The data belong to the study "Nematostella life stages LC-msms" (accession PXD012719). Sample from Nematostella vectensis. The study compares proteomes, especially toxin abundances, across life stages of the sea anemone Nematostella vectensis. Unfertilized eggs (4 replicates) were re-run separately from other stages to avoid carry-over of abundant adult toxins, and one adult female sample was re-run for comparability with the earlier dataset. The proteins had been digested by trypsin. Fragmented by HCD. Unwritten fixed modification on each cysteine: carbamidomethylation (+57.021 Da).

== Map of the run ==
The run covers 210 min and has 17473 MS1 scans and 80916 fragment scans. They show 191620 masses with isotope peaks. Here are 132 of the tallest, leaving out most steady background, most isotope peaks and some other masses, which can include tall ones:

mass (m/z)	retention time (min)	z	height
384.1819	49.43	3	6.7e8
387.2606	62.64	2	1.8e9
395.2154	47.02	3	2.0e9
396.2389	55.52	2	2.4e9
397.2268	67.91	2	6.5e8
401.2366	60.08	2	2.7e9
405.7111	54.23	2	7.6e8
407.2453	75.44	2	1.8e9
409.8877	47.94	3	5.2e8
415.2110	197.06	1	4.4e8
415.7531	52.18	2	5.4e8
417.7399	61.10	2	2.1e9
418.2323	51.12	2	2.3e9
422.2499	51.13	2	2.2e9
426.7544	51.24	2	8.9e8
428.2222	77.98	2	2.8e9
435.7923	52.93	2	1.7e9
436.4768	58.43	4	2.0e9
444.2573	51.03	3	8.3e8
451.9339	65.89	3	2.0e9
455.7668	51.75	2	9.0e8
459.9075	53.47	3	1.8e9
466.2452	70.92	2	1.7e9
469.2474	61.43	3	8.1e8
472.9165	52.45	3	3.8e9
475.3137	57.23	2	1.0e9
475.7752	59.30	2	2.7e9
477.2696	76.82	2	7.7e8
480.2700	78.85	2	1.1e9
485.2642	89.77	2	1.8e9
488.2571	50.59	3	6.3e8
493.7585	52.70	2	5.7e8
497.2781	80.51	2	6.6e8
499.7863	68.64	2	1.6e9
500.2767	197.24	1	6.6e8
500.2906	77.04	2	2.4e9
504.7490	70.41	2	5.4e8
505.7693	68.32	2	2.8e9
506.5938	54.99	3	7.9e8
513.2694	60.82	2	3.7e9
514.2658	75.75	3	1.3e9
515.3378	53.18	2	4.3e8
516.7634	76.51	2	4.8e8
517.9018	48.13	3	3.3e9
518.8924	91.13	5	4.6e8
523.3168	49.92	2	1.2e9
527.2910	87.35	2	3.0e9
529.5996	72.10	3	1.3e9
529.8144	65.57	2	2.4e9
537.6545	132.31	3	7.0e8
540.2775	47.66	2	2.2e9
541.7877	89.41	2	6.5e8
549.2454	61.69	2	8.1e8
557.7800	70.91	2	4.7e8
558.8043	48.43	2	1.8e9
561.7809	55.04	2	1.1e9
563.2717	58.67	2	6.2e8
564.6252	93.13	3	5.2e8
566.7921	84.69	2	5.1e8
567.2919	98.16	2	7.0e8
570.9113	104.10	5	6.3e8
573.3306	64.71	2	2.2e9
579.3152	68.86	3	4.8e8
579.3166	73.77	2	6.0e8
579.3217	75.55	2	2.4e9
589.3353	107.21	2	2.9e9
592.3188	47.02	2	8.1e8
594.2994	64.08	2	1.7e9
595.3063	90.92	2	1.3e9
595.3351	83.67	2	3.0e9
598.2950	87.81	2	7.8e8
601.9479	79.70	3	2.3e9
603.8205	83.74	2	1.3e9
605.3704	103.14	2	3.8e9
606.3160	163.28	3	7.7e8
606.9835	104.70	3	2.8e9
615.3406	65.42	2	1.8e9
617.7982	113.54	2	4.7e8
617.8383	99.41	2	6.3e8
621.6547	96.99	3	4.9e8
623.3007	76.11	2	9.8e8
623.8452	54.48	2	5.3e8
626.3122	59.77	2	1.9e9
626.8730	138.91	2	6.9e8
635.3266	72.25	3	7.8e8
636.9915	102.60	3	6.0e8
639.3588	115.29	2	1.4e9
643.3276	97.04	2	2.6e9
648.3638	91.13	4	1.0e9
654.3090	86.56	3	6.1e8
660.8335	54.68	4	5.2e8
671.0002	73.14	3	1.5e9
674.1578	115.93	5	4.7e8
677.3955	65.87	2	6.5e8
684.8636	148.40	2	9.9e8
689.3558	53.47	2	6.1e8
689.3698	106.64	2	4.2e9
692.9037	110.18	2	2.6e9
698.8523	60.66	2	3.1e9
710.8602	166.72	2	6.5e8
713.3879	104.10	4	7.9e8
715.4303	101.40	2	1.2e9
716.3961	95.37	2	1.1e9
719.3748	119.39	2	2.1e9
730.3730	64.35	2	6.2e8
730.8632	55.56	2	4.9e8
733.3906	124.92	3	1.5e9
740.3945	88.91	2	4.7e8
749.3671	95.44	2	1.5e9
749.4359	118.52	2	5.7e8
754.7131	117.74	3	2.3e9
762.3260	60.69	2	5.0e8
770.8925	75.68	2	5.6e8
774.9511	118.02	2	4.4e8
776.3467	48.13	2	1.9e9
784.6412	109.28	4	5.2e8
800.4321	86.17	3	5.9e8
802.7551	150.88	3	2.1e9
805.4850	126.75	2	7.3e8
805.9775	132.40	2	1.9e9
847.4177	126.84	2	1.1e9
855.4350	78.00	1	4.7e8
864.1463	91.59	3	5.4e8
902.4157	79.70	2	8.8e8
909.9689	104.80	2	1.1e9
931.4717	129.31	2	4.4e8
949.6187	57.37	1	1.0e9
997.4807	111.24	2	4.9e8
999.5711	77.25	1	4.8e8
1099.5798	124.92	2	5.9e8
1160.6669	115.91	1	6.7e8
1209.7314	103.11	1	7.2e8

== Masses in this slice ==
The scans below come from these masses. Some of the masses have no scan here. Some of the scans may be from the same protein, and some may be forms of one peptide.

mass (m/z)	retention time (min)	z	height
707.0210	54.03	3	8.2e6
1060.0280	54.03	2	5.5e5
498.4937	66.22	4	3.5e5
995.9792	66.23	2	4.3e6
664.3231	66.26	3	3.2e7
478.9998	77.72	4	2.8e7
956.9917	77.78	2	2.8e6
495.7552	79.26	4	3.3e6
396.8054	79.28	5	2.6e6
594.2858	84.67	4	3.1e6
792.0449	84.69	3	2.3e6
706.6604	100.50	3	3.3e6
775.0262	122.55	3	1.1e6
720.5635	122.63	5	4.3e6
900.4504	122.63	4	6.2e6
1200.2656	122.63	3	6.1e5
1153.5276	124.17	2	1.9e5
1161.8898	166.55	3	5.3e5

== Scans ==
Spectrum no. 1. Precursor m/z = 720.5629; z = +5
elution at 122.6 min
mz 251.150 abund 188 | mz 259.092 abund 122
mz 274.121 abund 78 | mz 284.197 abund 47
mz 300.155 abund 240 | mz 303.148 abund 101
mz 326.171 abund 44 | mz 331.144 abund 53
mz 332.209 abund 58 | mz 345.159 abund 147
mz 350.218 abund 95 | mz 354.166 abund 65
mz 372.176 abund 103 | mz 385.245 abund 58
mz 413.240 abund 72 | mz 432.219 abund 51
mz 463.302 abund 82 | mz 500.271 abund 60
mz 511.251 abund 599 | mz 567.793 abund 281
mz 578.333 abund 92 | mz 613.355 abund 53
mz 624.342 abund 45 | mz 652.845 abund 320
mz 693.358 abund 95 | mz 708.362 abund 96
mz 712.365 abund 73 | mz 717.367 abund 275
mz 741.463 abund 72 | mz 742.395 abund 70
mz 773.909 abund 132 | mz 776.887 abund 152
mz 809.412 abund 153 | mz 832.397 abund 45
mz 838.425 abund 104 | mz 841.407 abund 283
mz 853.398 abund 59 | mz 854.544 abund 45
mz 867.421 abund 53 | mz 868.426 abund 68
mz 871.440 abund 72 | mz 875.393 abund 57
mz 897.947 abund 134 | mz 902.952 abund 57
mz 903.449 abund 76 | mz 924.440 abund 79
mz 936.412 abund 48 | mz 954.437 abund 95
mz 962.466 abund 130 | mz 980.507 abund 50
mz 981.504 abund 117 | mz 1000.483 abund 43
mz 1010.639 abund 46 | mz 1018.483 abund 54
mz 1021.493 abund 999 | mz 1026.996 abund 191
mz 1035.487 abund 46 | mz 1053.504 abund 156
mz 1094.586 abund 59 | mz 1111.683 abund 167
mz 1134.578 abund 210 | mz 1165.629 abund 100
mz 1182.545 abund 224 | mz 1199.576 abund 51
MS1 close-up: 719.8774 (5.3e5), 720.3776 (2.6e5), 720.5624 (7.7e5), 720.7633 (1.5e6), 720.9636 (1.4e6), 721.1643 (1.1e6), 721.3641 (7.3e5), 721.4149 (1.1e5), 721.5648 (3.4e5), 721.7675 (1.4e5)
Likeliest peptide: HIVLDDCTVEKIEELEELEGILPDGENSFKK
P(correct): 99%
Protein: Gelsolin-like domain-containing protein (NEMVEDRAFT_v1g243391, A7S7K4)
Ion assignments:
b2	251.150
int. EE	259.092
int. GIL	284.197
int. LEG	300.155
int. LPD	326.171
b3-18	332.209
b3	350.218
int. IEE-18	354.166
int. IEE	372.176
int. LEGI	413.240
b4	463.302
int. EKIE	500.271
y9^2	511.251
y10^2	567.793
b5	578.333
y11^2	624.342
y12^2	652.845
b6	693.358
y13-18^2	708.362
b12^2	712.365
y13^2	717.367
y14^2	773.909
b13^2	776.887
y7	809.412
b14-18^2	832.397
y15^2	838.425
b14^2	841.407
b15^2	897.947
y16^2	902.952
y16^2 iso1	903.449
y8	924.440
b8	954.437
b16^2	962.466
b17-17^2	1018.483
y9	1021.493
b17^2	1026.996
b9-18	1035.487
b9	1053.504
y10	1134.578
b10	1182.545

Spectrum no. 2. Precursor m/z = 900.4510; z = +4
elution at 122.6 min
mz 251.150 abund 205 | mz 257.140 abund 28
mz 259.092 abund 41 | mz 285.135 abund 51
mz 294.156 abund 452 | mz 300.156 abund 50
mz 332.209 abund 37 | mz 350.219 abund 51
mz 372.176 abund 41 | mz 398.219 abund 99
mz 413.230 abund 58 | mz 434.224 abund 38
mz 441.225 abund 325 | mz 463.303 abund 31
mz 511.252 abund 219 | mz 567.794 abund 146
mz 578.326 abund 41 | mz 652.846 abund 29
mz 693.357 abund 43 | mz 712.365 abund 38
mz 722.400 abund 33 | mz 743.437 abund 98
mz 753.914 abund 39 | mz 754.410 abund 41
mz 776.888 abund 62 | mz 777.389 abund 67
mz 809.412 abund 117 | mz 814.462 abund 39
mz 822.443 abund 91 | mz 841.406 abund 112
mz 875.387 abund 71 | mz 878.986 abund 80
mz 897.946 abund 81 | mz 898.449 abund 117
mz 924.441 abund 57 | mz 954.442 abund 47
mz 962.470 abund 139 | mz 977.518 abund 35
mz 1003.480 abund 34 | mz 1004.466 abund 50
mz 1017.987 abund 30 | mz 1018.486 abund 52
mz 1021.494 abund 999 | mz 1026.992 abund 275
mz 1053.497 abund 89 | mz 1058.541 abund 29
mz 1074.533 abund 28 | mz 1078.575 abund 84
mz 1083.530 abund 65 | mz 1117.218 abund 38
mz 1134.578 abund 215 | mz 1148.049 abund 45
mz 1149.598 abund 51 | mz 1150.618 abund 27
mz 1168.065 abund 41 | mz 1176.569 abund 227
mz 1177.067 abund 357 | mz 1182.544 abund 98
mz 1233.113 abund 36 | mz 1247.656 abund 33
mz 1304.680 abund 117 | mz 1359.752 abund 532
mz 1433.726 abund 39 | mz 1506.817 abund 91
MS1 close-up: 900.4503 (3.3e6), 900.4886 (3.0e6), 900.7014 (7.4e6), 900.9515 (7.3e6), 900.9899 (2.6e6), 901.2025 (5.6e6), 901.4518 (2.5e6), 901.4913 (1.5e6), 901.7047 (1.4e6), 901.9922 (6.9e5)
Same neutral mass as scan 1, at another charge and at about the same time. The peaks in common include that scan's b17^2, y7, y8, y9, y9^2, y10, y10^2 and y12^2.
Likeliest peptide: HIVLDDCTVEKIEELEELEGILPDGENSFKK
P(correct): 99%
Protein: Gelsolin-like domain-containing protein (NEMVEDRAFT_v1g243391, A7S7K4)
Ion assignments:
b2	251.150
int. EE	259.092
int. LEG	300.156
b3-18	332.209
b3	350.219
int. IEE	372.176
b4	463.303
y9^2	511.252
y10^2	567.794
b5	578.326
y12^2	652.846
b6	693.357
b12^2	712.365
b13^2	776.888
b13^2 iso1	777.389
y7	809.412
b14^2	841.406
b15^2	897.946
b15^2 iso1	898.449
y8	924.441
b8	954.442
b16^2	962.470
y9-18	1003.480
y9-17	1004.466
b17-18^2	1017.987
b17-17^2	1018.486
y9	1021.494
b17^2	1026.992
b9	1053.497
b18-18^2	1074.533
b18^2	1083.530
y10	1134.578
b19^2	1148.049
b20-17^2	1168.065
b20^2	1176.569
b20^2 iso1	1177.067
b10	1182.544
b21^2	1233.113
y11	1247.656
y12	1304.680
y13	1433.726

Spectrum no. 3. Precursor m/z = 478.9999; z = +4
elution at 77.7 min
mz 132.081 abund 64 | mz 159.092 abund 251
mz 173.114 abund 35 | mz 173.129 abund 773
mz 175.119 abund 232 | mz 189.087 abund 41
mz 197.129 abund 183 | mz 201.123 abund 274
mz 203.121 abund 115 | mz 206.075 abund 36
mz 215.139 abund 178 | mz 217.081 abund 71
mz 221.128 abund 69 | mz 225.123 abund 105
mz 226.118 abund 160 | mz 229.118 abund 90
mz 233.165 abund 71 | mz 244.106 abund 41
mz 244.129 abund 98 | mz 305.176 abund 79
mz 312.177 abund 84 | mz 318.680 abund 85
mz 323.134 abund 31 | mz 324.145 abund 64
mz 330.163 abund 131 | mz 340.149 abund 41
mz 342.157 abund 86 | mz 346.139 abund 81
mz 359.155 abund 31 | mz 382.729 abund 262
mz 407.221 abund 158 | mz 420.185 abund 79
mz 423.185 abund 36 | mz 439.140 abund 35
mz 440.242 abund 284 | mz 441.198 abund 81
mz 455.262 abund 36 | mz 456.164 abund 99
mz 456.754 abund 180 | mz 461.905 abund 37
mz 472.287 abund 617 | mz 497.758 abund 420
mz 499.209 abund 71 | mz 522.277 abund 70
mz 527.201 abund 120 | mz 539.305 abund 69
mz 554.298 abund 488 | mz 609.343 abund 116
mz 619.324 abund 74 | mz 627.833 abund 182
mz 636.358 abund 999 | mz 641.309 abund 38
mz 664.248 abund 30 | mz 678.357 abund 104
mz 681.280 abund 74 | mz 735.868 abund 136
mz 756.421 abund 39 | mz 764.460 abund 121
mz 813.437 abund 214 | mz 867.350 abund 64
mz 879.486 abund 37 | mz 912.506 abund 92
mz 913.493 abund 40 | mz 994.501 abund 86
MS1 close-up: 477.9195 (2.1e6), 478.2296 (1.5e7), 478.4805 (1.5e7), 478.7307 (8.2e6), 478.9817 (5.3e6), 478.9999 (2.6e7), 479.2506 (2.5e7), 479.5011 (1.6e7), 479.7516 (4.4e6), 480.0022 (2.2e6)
Likeliest peptide: TVELDTFLDDKPVQHR
P(correct): 99%
Protein: Gelsolin-like domain-containing protein (NEMVEDRAFT_v1g243391, A7S7K4)
Ion assignments:
a2	173.129
y1	175.119
int. DT-28	189.087
int. PV	197.129
b2	201.123
int. DT	217.081
int. VE	229.118
int. DK	244.129
y2	312.177
y5^2	318.680
b3	330.163
int. DDK	359.155
y6^2	382.729
y3	440.242
y8^2	497.758
y4-17	522.277
y4	539.305
y9^2	554.298
y5-17	619.324
y10^2	627.833
y5	636.358
b6-18	641.309
y11^2	678.357
y12^2	735.868
y6	764.460
y7	879.486
y8	994.501

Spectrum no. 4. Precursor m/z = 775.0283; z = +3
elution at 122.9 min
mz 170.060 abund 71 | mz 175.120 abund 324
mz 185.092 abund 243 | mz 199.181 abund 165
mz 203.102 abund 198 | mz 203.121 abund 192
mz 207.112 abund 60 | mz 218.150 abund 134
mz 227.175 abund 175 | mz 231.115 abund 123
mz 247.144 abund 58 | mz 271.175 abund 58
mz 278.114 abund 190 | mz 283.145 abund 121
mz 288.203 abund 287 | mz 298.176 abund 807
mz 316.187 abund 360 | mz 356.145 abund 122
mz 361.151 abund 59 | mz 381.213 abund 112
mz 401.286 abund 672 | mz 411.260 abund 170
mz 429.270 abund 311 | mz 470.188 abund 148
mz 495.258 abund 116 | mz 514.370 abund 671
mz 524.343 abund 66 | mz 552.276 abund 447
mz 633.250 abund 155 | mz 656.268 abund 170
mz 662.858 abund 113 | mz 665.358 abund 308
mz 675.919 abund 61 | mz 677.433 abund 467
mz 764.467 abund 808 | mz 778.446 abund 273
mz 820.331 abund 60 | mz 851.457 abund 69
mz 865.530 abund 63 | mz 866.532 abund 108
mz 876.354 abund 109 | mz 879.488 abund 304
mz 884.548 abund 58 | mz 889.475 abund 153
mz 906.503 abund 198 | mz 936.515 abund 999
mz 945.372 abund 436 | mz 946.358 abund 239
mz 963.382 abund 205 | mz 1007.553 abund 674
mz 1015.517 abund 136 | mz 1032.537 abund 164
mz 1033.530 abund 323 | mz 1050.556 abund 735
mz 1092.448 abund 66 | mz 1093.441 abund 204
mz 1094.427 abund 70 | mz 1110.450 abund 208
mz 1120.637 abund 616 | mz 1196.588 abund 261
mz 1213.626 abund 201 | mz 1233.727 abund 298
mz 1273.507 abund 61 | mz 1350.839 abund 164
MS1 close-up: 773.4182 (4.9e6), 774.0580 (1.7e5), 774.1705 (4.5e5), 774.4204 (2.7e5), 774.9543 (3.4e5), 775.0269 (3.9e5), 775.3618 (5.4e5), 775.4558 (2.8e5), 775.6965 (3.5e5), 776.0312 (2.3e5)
Likeliest peptide: WPEENYGSFYNGDSYIILR
P(correct): 99%
Protein: Gelsolin-like domain-containing protein (NEMVEDRAFT_v1g243391, A7S7K4)
Ion assignments:
y1	175.120
int. II-28	199.181
int. II	227.175
y2-17	271.175
int. NY	278.114
y2	288.203
int. PEE	356.145
y3	401.286
int. PEEN	470.188
y4	514.370
int. PEENY	633.250
b5	656.268
y5	677.433
y6	764.467
b7	876.354
y7	879.488
y8	936.515
b8-18	945.372
b8-17	946.358
b8	963.382
y9-18	1032.537
y9-17	1033.530
y9	1050.556
b9-18	1092.448
b9	1110.450
y10-17	1196.588
y10	1213.626
b10	1273.507

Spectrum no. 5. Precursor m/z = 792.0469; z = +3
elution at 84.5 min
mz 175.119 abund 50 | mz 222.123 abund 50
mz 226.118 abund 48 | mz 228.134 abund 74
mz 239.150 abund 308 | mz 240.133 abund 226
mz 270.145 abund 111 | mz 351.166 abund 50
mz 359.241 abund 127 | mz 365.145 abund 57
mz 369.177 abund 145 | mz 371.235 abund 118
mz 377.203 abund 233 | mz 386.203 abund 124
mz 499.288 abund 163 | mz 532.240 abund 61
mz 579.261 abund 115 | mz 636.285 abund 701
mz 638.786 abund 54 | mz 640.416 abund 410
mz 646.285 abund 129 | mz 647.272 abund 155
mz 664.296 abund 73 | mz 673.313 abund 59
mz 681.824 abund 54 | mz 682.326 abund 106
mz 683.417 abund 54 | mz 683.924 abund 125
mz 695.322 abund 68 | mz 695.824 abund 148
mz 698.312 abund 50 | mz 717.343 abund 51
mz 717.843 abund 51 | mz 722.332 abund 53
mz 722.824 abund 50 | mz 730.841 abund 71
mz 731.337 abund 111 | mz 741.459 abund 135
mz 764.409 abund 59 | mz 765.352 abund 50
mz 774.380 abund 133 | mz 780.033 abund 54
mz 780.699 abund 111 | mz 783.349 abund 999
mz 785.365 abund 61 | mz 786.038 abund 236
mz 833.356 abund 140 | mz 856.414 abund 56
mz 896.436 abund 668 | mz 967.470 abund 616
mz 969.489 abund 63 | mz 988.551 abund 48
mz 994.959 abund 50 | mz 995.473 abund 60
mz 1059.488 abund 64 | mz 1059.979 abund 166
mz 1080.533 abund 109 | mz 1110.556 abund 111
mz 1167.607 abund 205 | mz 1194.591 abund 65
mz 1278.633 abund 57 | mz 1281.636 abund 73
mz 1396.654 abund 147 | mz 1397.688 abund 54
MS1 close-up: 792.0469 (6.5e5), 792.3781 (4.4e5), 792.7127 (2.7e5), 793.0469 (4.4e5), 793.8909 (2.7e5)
Likeliest peptide: QKEYDWKDSNLALFGSDTEK
P(correct): 99%
Protein: Gelsolin-like domain-containing protein (NEMVEDRAFT_v1g243391, A7S7K4)
Ion assignments:
int. NL	228.134
b2-18	239.150
b2-17	240.133
b3-17	369.177
y3	377.203
b3	386.203
b4-17	532.240
y5	579.261
y6	636.285
b10-18^2	638.786
b5-18	646.285
b5-17	647.272
b5	664.296
b11-18^2	695.322
b11-17^2	695.824
b12-18^2	730.841
b12-17^2	731.337
y7-18	765.352
y7	783.349
parent-18^3	786.038
b6-17	833.356
y8	896.436
y9	967.470
y17^2	994.959
y18^2	1059.488
y11	1194.591
y12	1281.636
y13	1396.654

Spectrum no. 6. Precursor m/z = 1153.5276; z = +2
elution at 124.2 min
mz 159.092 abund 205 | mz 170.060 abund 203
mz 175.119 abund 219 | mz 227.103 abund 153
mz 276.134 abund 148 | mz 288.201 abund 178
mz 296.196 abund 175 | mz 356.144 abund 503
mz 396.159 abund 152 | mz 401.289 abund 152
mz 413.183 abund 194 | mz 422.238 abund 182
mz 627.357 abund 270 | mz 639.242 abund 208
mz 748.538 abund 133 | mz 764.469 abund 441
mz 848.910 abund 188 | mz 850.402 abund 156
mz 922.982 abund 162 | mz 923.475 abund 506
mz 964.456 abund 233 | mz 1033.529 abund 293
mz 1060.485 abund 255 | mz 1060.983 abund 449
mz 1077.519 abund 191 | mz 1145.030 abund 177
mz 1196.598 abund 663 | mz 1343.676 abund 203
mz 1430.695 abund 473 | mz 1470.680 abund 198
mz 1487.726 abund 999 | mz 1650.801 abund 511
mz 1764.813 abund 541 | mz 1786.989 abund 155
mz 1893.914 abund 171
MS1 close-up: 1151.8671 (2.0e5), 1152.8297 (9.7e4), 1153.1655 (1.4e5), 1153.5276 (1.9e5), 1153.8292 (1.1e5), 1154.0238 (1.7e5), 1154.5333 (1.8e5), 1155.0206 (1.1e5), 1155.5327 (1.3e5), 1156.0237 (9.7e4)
Relative to scan 4, this peptide measures about 17.02 Da lighter. The peaks in common include that scan's y1, y2, y3 and y6. Moved by the same mass: that scan's y9 to 1033.529, y10 to 1196.598.
Likeliest peptide: WPEENYGSFYN(-17.03)GDSYIILR
P(correct): 70%
Protein: Gelsolin-like domain-containing protein (NEMVEDRAFT_v1g243391, A7S7K4), if the peptide is right
Ion assignments:
imm(W)	159.092
y1	175.119
int. PE	227.103
y2	288.201
int. PEE	356.144
y3	401.289
b3	413.183
b5-17	639.242
y6	764.469
y9	1033.529
y18^2	1060.485
y18^2 iso1	1060.983
parent-17^2	1145.030
y10	1196.598
y11	1343.676
y12	1430.695
y13-17	1470.680
y13	1487.726
y14	1650.801
y15	1764.813

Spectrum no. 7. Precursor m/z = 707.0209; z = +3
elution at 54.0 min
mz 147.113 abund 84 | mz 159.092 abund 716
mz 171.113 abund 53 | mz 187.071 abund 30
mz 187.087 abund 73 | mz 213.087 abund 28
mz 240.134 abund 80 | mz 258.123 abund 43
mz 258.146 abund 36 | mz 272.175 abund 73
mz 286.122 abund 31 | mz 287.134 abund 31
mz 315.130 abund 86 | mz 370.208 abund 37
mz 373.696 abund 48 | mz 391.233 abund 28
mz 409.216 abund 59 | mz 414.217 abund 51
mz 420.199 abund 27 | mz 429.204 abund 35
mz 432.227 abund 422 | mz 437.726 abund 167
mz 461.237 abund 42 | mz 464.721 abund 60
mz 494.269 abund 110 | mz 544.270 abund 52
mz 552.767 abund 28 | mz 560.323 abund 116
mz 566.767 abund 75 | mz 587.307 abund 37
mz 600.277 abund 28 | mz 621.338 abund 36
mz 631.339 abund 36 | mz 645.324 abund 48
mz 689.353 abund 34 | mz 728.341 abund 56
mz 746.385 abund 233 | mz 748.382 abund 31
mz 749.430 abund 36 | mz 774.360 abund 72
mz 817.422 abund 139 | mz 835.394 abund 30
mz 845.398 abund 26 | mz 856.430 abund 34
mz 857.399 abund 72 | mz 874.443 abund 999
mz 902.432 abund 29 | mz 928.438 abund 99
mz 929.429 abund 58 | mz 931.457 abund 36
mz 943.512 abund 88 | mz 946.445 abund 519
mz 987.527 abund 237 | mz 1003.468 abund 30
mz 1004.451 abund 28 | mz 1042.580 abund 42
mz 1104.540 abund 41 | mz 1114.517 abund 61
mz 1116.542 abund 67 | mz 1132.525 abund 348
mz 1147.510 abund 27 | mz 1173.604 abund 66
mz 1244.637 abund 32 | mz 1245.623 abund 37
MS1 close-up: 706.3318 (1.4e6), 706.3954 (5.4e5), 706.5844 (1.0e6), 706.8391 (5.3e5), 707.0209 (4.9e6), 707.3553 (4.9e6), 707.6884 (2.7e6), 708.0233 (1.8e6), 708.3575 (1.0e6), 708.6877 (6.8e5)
Likeliest peptide: KESAQTETAWIGAGEKPGMK
P(correct): 99%
Protein: Gelsolin-like domain-containing protein (NEMVEDRAFT_v1g243391, A7S7K4)
Ion assignments:
y1	147.113
imm(W)	159.092
int. IG	171.113
int. GE	187.071
b2-18	240.134
int. AW	258.123
b2	258.146
int. PGM	286.122
int. SAQ	287.134
int. GAGE	315.130
y7^2	373.696
y8^2	409.216
y4-18	414.217
b8-18^2	429.204
y4	432.227
y9^2	437.726
b9-18^2	464.721
y10^2	494.269
b5	544.270
y5	560.323
b10^2	566.767
y11^2	587.307
b6	645.324
y7	746.385
b7	774.360
y8	817.422
y9-18	856.430
b8-18	857.399
y9	874.443
b9-18	928.438
y18^2	931.457
b9	946.445
y10	987.527
b10-18	1114.517
b10	1132.525
y11	1173.604
y12	1244.637

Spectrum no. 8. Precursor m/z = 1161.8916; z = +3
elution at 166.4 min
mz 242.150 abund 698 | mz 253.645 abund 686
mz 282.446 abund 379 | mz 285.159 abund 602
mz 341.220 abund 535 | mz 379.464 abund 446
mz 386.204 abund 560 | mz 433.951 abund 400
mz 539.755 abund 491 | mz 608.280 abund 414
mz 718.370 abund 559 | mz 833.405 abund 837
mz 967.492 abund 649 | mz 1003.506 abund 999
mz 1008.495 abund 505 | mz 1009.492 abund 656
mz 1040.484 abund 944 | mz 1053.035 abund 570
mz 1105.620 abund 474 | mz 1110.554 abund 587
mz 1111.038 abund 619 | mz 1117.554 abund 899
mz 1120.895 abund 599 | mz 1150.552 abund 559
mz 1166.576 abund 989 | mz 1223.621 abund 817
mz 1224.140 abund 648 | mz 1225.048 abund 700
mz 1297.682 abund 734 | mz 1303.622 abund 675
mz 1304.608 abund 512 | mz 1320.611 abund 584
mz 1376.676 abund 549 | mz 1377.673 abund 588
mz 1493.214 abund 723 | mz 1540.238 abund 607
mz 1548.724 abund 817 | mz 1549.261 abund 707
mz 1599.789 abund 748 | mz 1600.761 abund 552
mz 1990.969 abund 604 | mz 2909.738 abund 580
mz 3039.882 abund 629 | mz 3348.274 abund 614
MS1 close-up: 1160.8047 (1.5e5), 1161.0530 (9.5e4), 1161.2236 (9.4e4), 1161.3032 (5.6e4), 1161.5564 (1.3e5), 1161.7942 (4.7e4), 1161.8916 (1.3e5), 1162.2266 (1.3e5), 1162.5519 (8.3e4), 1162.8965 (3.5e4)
Likeliest peptide: GNLTNDDCFIIDLGLELFQWNGIDANKEEK at M+2
P(correct): 55%
Close rivals: GNLTNDDCFIIDLGLELFQWN(+0.98)GIDANKEEK at M+1 (prob. 15%); GNLTNDDCFIIDLGLELFQ(+0.98)WNGIDANKEEK at M+1 (prob. 10%)
Protein: Gelsolin-like domain-containing protein (NEMVEDRAFT_v1g243391, A7S7K4)
Ion assignments under the best match:
b3	285.159
b4	386.204
y6	718.370
y7	833.405
y16^2	967.492
y9	1003.506
y10	1117.554
y20^2	1166.576
y11	1303.622
y23^2	1376.676
y26-17^2	1540.238
b14	1548.724
y17	1990.969

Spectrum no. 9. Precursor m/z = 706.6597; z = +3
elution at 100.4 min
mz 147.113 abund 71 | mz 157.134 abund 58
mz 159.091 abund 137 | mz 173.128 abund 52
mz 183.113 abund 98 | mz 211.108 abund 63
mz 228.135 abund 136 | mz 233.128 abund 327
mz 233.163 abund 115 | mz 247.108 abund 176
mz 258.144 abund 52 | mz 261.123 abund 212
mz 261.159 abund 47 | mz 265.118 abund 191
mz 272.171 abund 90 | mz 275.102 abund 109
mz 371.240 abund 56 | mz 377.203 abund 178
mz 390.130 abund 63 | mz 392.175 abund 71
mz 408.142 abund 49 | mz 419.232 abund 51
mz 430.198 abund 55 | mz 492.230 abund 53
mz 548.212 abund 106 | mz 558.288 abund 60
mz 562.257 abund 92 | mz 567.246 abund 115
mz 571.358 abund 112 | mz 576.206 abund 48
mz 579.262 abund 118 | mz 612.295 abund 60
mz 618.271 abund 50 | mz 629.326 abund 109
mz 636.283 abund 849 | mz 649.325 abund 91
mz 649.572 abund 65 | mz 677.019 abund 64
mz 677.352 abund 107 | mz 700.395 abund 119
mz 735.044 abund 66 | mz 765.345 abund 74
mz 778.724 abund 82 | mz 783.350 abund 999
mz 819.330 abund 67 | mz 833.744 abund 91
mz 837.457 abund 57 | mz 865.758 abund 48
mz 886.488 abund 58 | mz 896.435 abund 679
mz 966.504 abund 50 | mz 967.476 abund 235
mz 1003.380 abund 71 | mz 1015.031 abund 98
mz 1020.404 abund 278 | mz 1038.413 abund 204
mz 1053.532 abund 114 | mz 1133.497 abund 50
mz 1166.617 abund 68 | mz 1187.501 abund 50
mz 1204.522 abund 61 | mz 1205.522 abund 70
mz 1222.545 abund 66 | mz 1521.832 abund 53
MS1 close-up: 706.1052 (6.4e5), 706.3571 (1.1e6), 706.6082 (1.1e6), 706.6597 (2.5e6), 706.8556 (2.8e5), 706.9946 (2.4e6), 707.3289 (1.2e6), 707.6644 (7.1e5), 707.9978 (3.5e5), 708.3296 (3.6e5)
Against scan 5, this peptide measures about 256.16 Da lighter. Shared peaks include that scan's y3, y5, y6, y7, y8 and y9. Shifted by that mass: scan 5's b5 to 408.142 (b3 here).
Likeliest peptide: EYDWKDSNLALFGSDTEK
P(correct): 99%
Protein: Gelsolin-like domain-containing protein (NEMVEDRAFT_v1g243391, A7S7K4)
Ion assignments:
y1	147.113
imm(W)	159.091
int. LF-28	233.163
y2-18	258.144
int. LF	261.159
a2	265.118
b2-18	275.102
y3	377.203
b3-18	390.130
b3	408.142
y4	492.230
b9-18^2	567.246
b4-18	576.206
y5	579.262
y6-18	618.271
y6	636.283
y7-18	765.345
y7	783.350
b6-18	819.330
y8	896.435
y9	967.476
b8-18	1020.404
b8	1038.413
b9-18	1133.497
b10-18	1204.522
b10-18 iso1	1205.522
b10	1222.545
Looks chimeric with: INPYMSSPCHIELILSEHETVVPR (4+, m/z 706.11): b2 228.135, y2 272.171, y3 371.240, y5 571.358, y6 700.395, y7 837.457, y8 966.504, y9 1053.532, y10 1166.617, b10 1187.501, y13 1521.832

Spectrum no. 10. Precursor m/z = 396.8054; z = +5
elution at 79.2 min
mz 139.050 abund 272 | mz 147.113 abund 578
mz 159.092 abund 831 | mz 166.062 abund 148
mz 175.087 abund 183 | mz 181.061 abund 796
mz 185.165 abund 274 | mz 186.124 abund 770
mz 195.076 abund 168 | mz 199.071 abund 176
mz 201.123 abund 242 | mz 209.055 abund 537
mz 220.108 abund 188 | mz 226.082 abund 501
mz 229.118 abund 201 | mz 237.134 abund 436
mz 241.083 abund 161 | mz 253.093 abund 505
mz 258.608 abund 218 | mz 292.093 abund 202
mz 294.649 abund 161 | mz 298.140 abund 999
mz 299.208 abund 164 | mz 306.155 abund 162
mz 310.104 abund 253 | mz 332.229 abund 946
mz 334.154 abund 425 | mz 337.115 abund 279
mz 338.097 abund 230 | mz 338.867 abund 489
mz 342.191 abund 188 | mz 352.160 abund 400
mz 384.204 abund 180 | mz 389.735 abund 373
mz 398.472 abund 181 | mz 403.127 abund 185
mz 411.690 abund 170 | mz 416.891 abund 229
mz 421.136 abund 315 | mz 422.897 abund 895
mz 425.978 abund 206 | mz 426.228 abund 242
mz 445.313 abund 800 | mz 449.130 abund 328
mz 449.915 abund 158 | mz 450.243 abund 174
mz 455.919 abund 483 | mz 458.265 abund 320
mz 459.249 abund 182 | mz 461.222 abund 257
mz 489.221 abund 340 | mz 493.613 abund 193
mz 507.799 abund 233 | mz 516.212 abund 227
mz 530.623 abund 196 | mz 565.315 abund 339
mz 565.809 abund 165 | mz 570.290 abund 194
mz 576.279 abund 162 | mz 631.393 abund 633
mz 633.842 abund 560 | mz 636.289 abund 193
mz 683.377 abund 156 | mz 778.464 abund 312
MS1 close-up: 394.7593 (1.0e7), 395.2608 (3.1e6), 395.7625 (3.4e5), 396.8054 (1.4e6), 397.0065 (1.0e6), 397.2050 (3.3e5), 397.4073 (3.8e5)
Likeliest peptide: ENEELVHDVHFWIGKK
P(correct): 99%
Protein: Gelsolin-like domain-containing protein (NEMVEDRAFT_v1g243391, A7S7K4)
Ion assignments:
y1	147.113
imm(W)	159.092
b2-18	226.082
int. IGK	299.208
y3	332.229
y8^3	338.867
int. VHD	352.160
int. VHF	384.204
y6^2	389.735
y10^3	422.897
y4	445.313
y11^3	455.919
y7^2	458.265
int. HDVH	489.221
y12^3	493.613
y8^2	507.799
y9^2	565.315
y5	631.393
y10^2	633.842
y11^2	683.377
y6	778.464

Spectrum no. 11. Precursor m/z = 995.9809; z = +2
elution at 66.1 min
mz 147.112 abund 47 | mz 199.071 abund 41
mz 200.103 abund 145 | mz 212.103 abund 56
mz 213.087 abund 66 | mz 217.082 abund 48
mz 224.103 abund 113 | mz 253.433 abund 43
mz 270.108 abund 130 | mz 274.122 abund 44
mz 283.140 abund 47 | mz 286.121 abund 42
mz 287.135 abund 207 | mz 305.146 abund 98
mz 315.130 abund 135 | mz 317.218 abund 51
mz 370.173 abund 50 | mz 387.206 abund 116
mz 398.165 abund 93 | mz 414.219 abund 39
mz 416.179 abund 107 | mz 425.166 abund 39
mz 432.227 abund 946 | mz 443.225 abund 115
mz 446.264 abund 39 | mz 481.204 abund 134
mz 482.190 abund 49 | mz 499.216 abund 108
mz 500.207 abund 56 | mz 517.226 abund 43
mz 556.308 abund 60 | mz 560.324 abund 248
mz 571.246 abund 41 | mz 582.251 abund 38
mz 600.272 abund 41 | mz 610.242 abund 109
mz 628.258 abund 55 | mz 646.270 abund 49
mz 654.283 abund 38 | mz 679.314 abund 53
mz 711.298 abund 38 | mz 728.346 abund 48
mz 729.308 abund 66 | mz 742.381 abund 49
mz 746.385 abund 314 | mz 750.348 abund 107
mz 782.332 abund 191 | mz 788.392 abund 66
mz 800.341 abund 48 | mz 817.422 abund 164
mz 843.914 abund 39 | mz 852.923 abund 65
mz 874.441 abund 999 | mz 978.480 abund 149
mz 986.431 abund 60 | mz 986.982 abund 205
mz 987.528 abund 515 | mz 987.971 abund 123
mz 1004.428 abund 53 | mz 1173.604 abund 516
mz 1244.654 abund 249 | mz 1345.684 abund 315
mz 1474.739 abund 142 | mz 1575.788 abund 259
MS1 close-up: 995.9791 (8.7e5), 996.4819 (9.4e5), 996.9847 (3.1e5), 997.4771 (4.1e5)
Against scan 7, the neutral mass is about 128.09 Da lighter. Shared peaks include that scan's y4, y5, y7, y8, y9, y10, y11 and y12. Shifted by that mass: scan 7's b5 to 416.179 (b4 here), b6 to 517.226 (b5 here), b7 to 646.270 (b6 here), b10 to 1004.428 (b9 here).
Likeliest peptide: ESAQTETAWIGAGEKPGMK
P(correct): 99%
Protein: Gelsolin-like domain-containing protein (NEMVEDRAFT_v1g243391, A7S7K4)
Ion assignments:
y1	147.112
b2-18	199.071
int. AQ	200.103
b2	217.082
b3-18	270.108
int. PGM	286.121
int. SAQ	287.135
int. GAGE	315.130
b4-18	398.165
y4-18	414.219
b4	416.179
y4	432.227
b5-18	499.216
b5-17	500.207
b5	517.226
y5	560.324
b6-18	628.258
b6	646.270
b7-18	729.308
y7	746.385
y15^2	788.392
b8-18	800.341
y8	817.422
y16-17^2	843.914
y9	874.441
b9-18	986.431
parent-18^2	986.982
y10	987.528
b9	1004.428
y11	1173.604
y12	1244.654
y13	1345.684
y14	1474.739
y15	1575.788

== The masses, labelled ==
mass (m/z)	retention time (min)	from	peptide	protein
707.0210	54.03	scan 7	KESAQTETAWIGAGEKPGMK	Gelsolin-like domain-containing protein (A7S7K4)
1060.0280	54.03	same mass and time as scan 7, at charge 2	KESAQTETAWIGAGEKPGMK	Gelsolin-like domain-containing protein (A7S7K4)
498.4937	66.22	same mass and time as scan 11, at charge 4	ESAQTETAWIGAGEKPGMK	Gelsolin-like domain-containing protein (A7S7K4)
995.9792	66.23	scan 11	ESAQTETAWIGAGEKPGMK	Gelsolin-like domain-containing protein (A7S7K4)
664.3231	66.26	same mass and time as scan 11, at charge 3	ESAQTETAWIGAGEKPGMK	Gelsolin-like domain-containing protein (A7S7K4)
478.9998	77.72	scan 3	TVELDTFLDDKPVQHR	Gelsolin-like domain-containing protein (A7S7K4)
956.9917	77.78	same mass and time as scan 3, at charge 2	TVELDTFLDDKPVQHR	Gelsolin-like domain-containing protein (A7S7K4)
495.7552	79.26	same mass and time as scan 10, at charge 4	ENEELVHDVHFWIGKK	Gelsolin-like domain-containing protein (A7S7K4)
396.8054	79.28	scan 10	ENEELVHDVHFWIGKK	Gelsolin-like domain-containing protein (A7S7K4)
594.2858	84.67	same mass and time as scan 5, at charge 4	QKEYDWKDSNLALFGSDTEK	Gelsolin-like domain-containing protein (A7S7K4)
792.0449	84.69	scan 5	QKEYDWKDSNLALFGSDTEK	Gelsolin-like domain-containing protein (A7S7K4)
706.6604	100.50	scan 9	EYDWKDSNLALFGSDTEK	Gelsolin-like domain-containing protein (A7S7K4)
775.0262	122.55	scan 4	WPEENYGSFYNGDSYIILR	Gelsolin-like domain-containing protein (A7S7K4)
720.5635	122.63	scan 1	HIVLDDCTVEKIEELEELEGILPDGENSFKK	Gelsolin-like domain-containing protein (A7S7K4)
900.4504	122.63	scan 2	HIVLDDCTVEKIEELEELEGILPDGENSFKK	Gelsolin-like domain-containing protein (A7S7K4)
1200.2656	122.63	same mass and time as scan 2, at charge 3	HIVLDDCTVEKIEELEELEGILPDGENSFKK	Gelsolin-like domain-containing protein (A7S7K4)
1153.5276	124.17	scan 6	WPEENYGSFYN(-17.03)GDSYIILR (uncertain)	Gelsolin-like domain-containing protein (A7S7K4), if the peptide is right
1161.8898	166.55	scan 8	GNLTNDDCFIIDLGLELFQWNGIDANKEEK at M+2 (uncertain)	Gelsolin-like domain-containing protein (A7S7K4)

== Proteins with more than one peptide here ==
- Scans 1, 2, 3, 4, 5, 7, 8, 9, 10 and 11: 9 peptides of Gelsolin-like domain-containing protein (NEMVEDRAFT_v1g243391, A7S7K4). These scans cover residues 7-26, 30-49, 61-79, 83-98, 111-126, 186-215 and 235-265 of its 366 residues. Scan 6 may belong here too.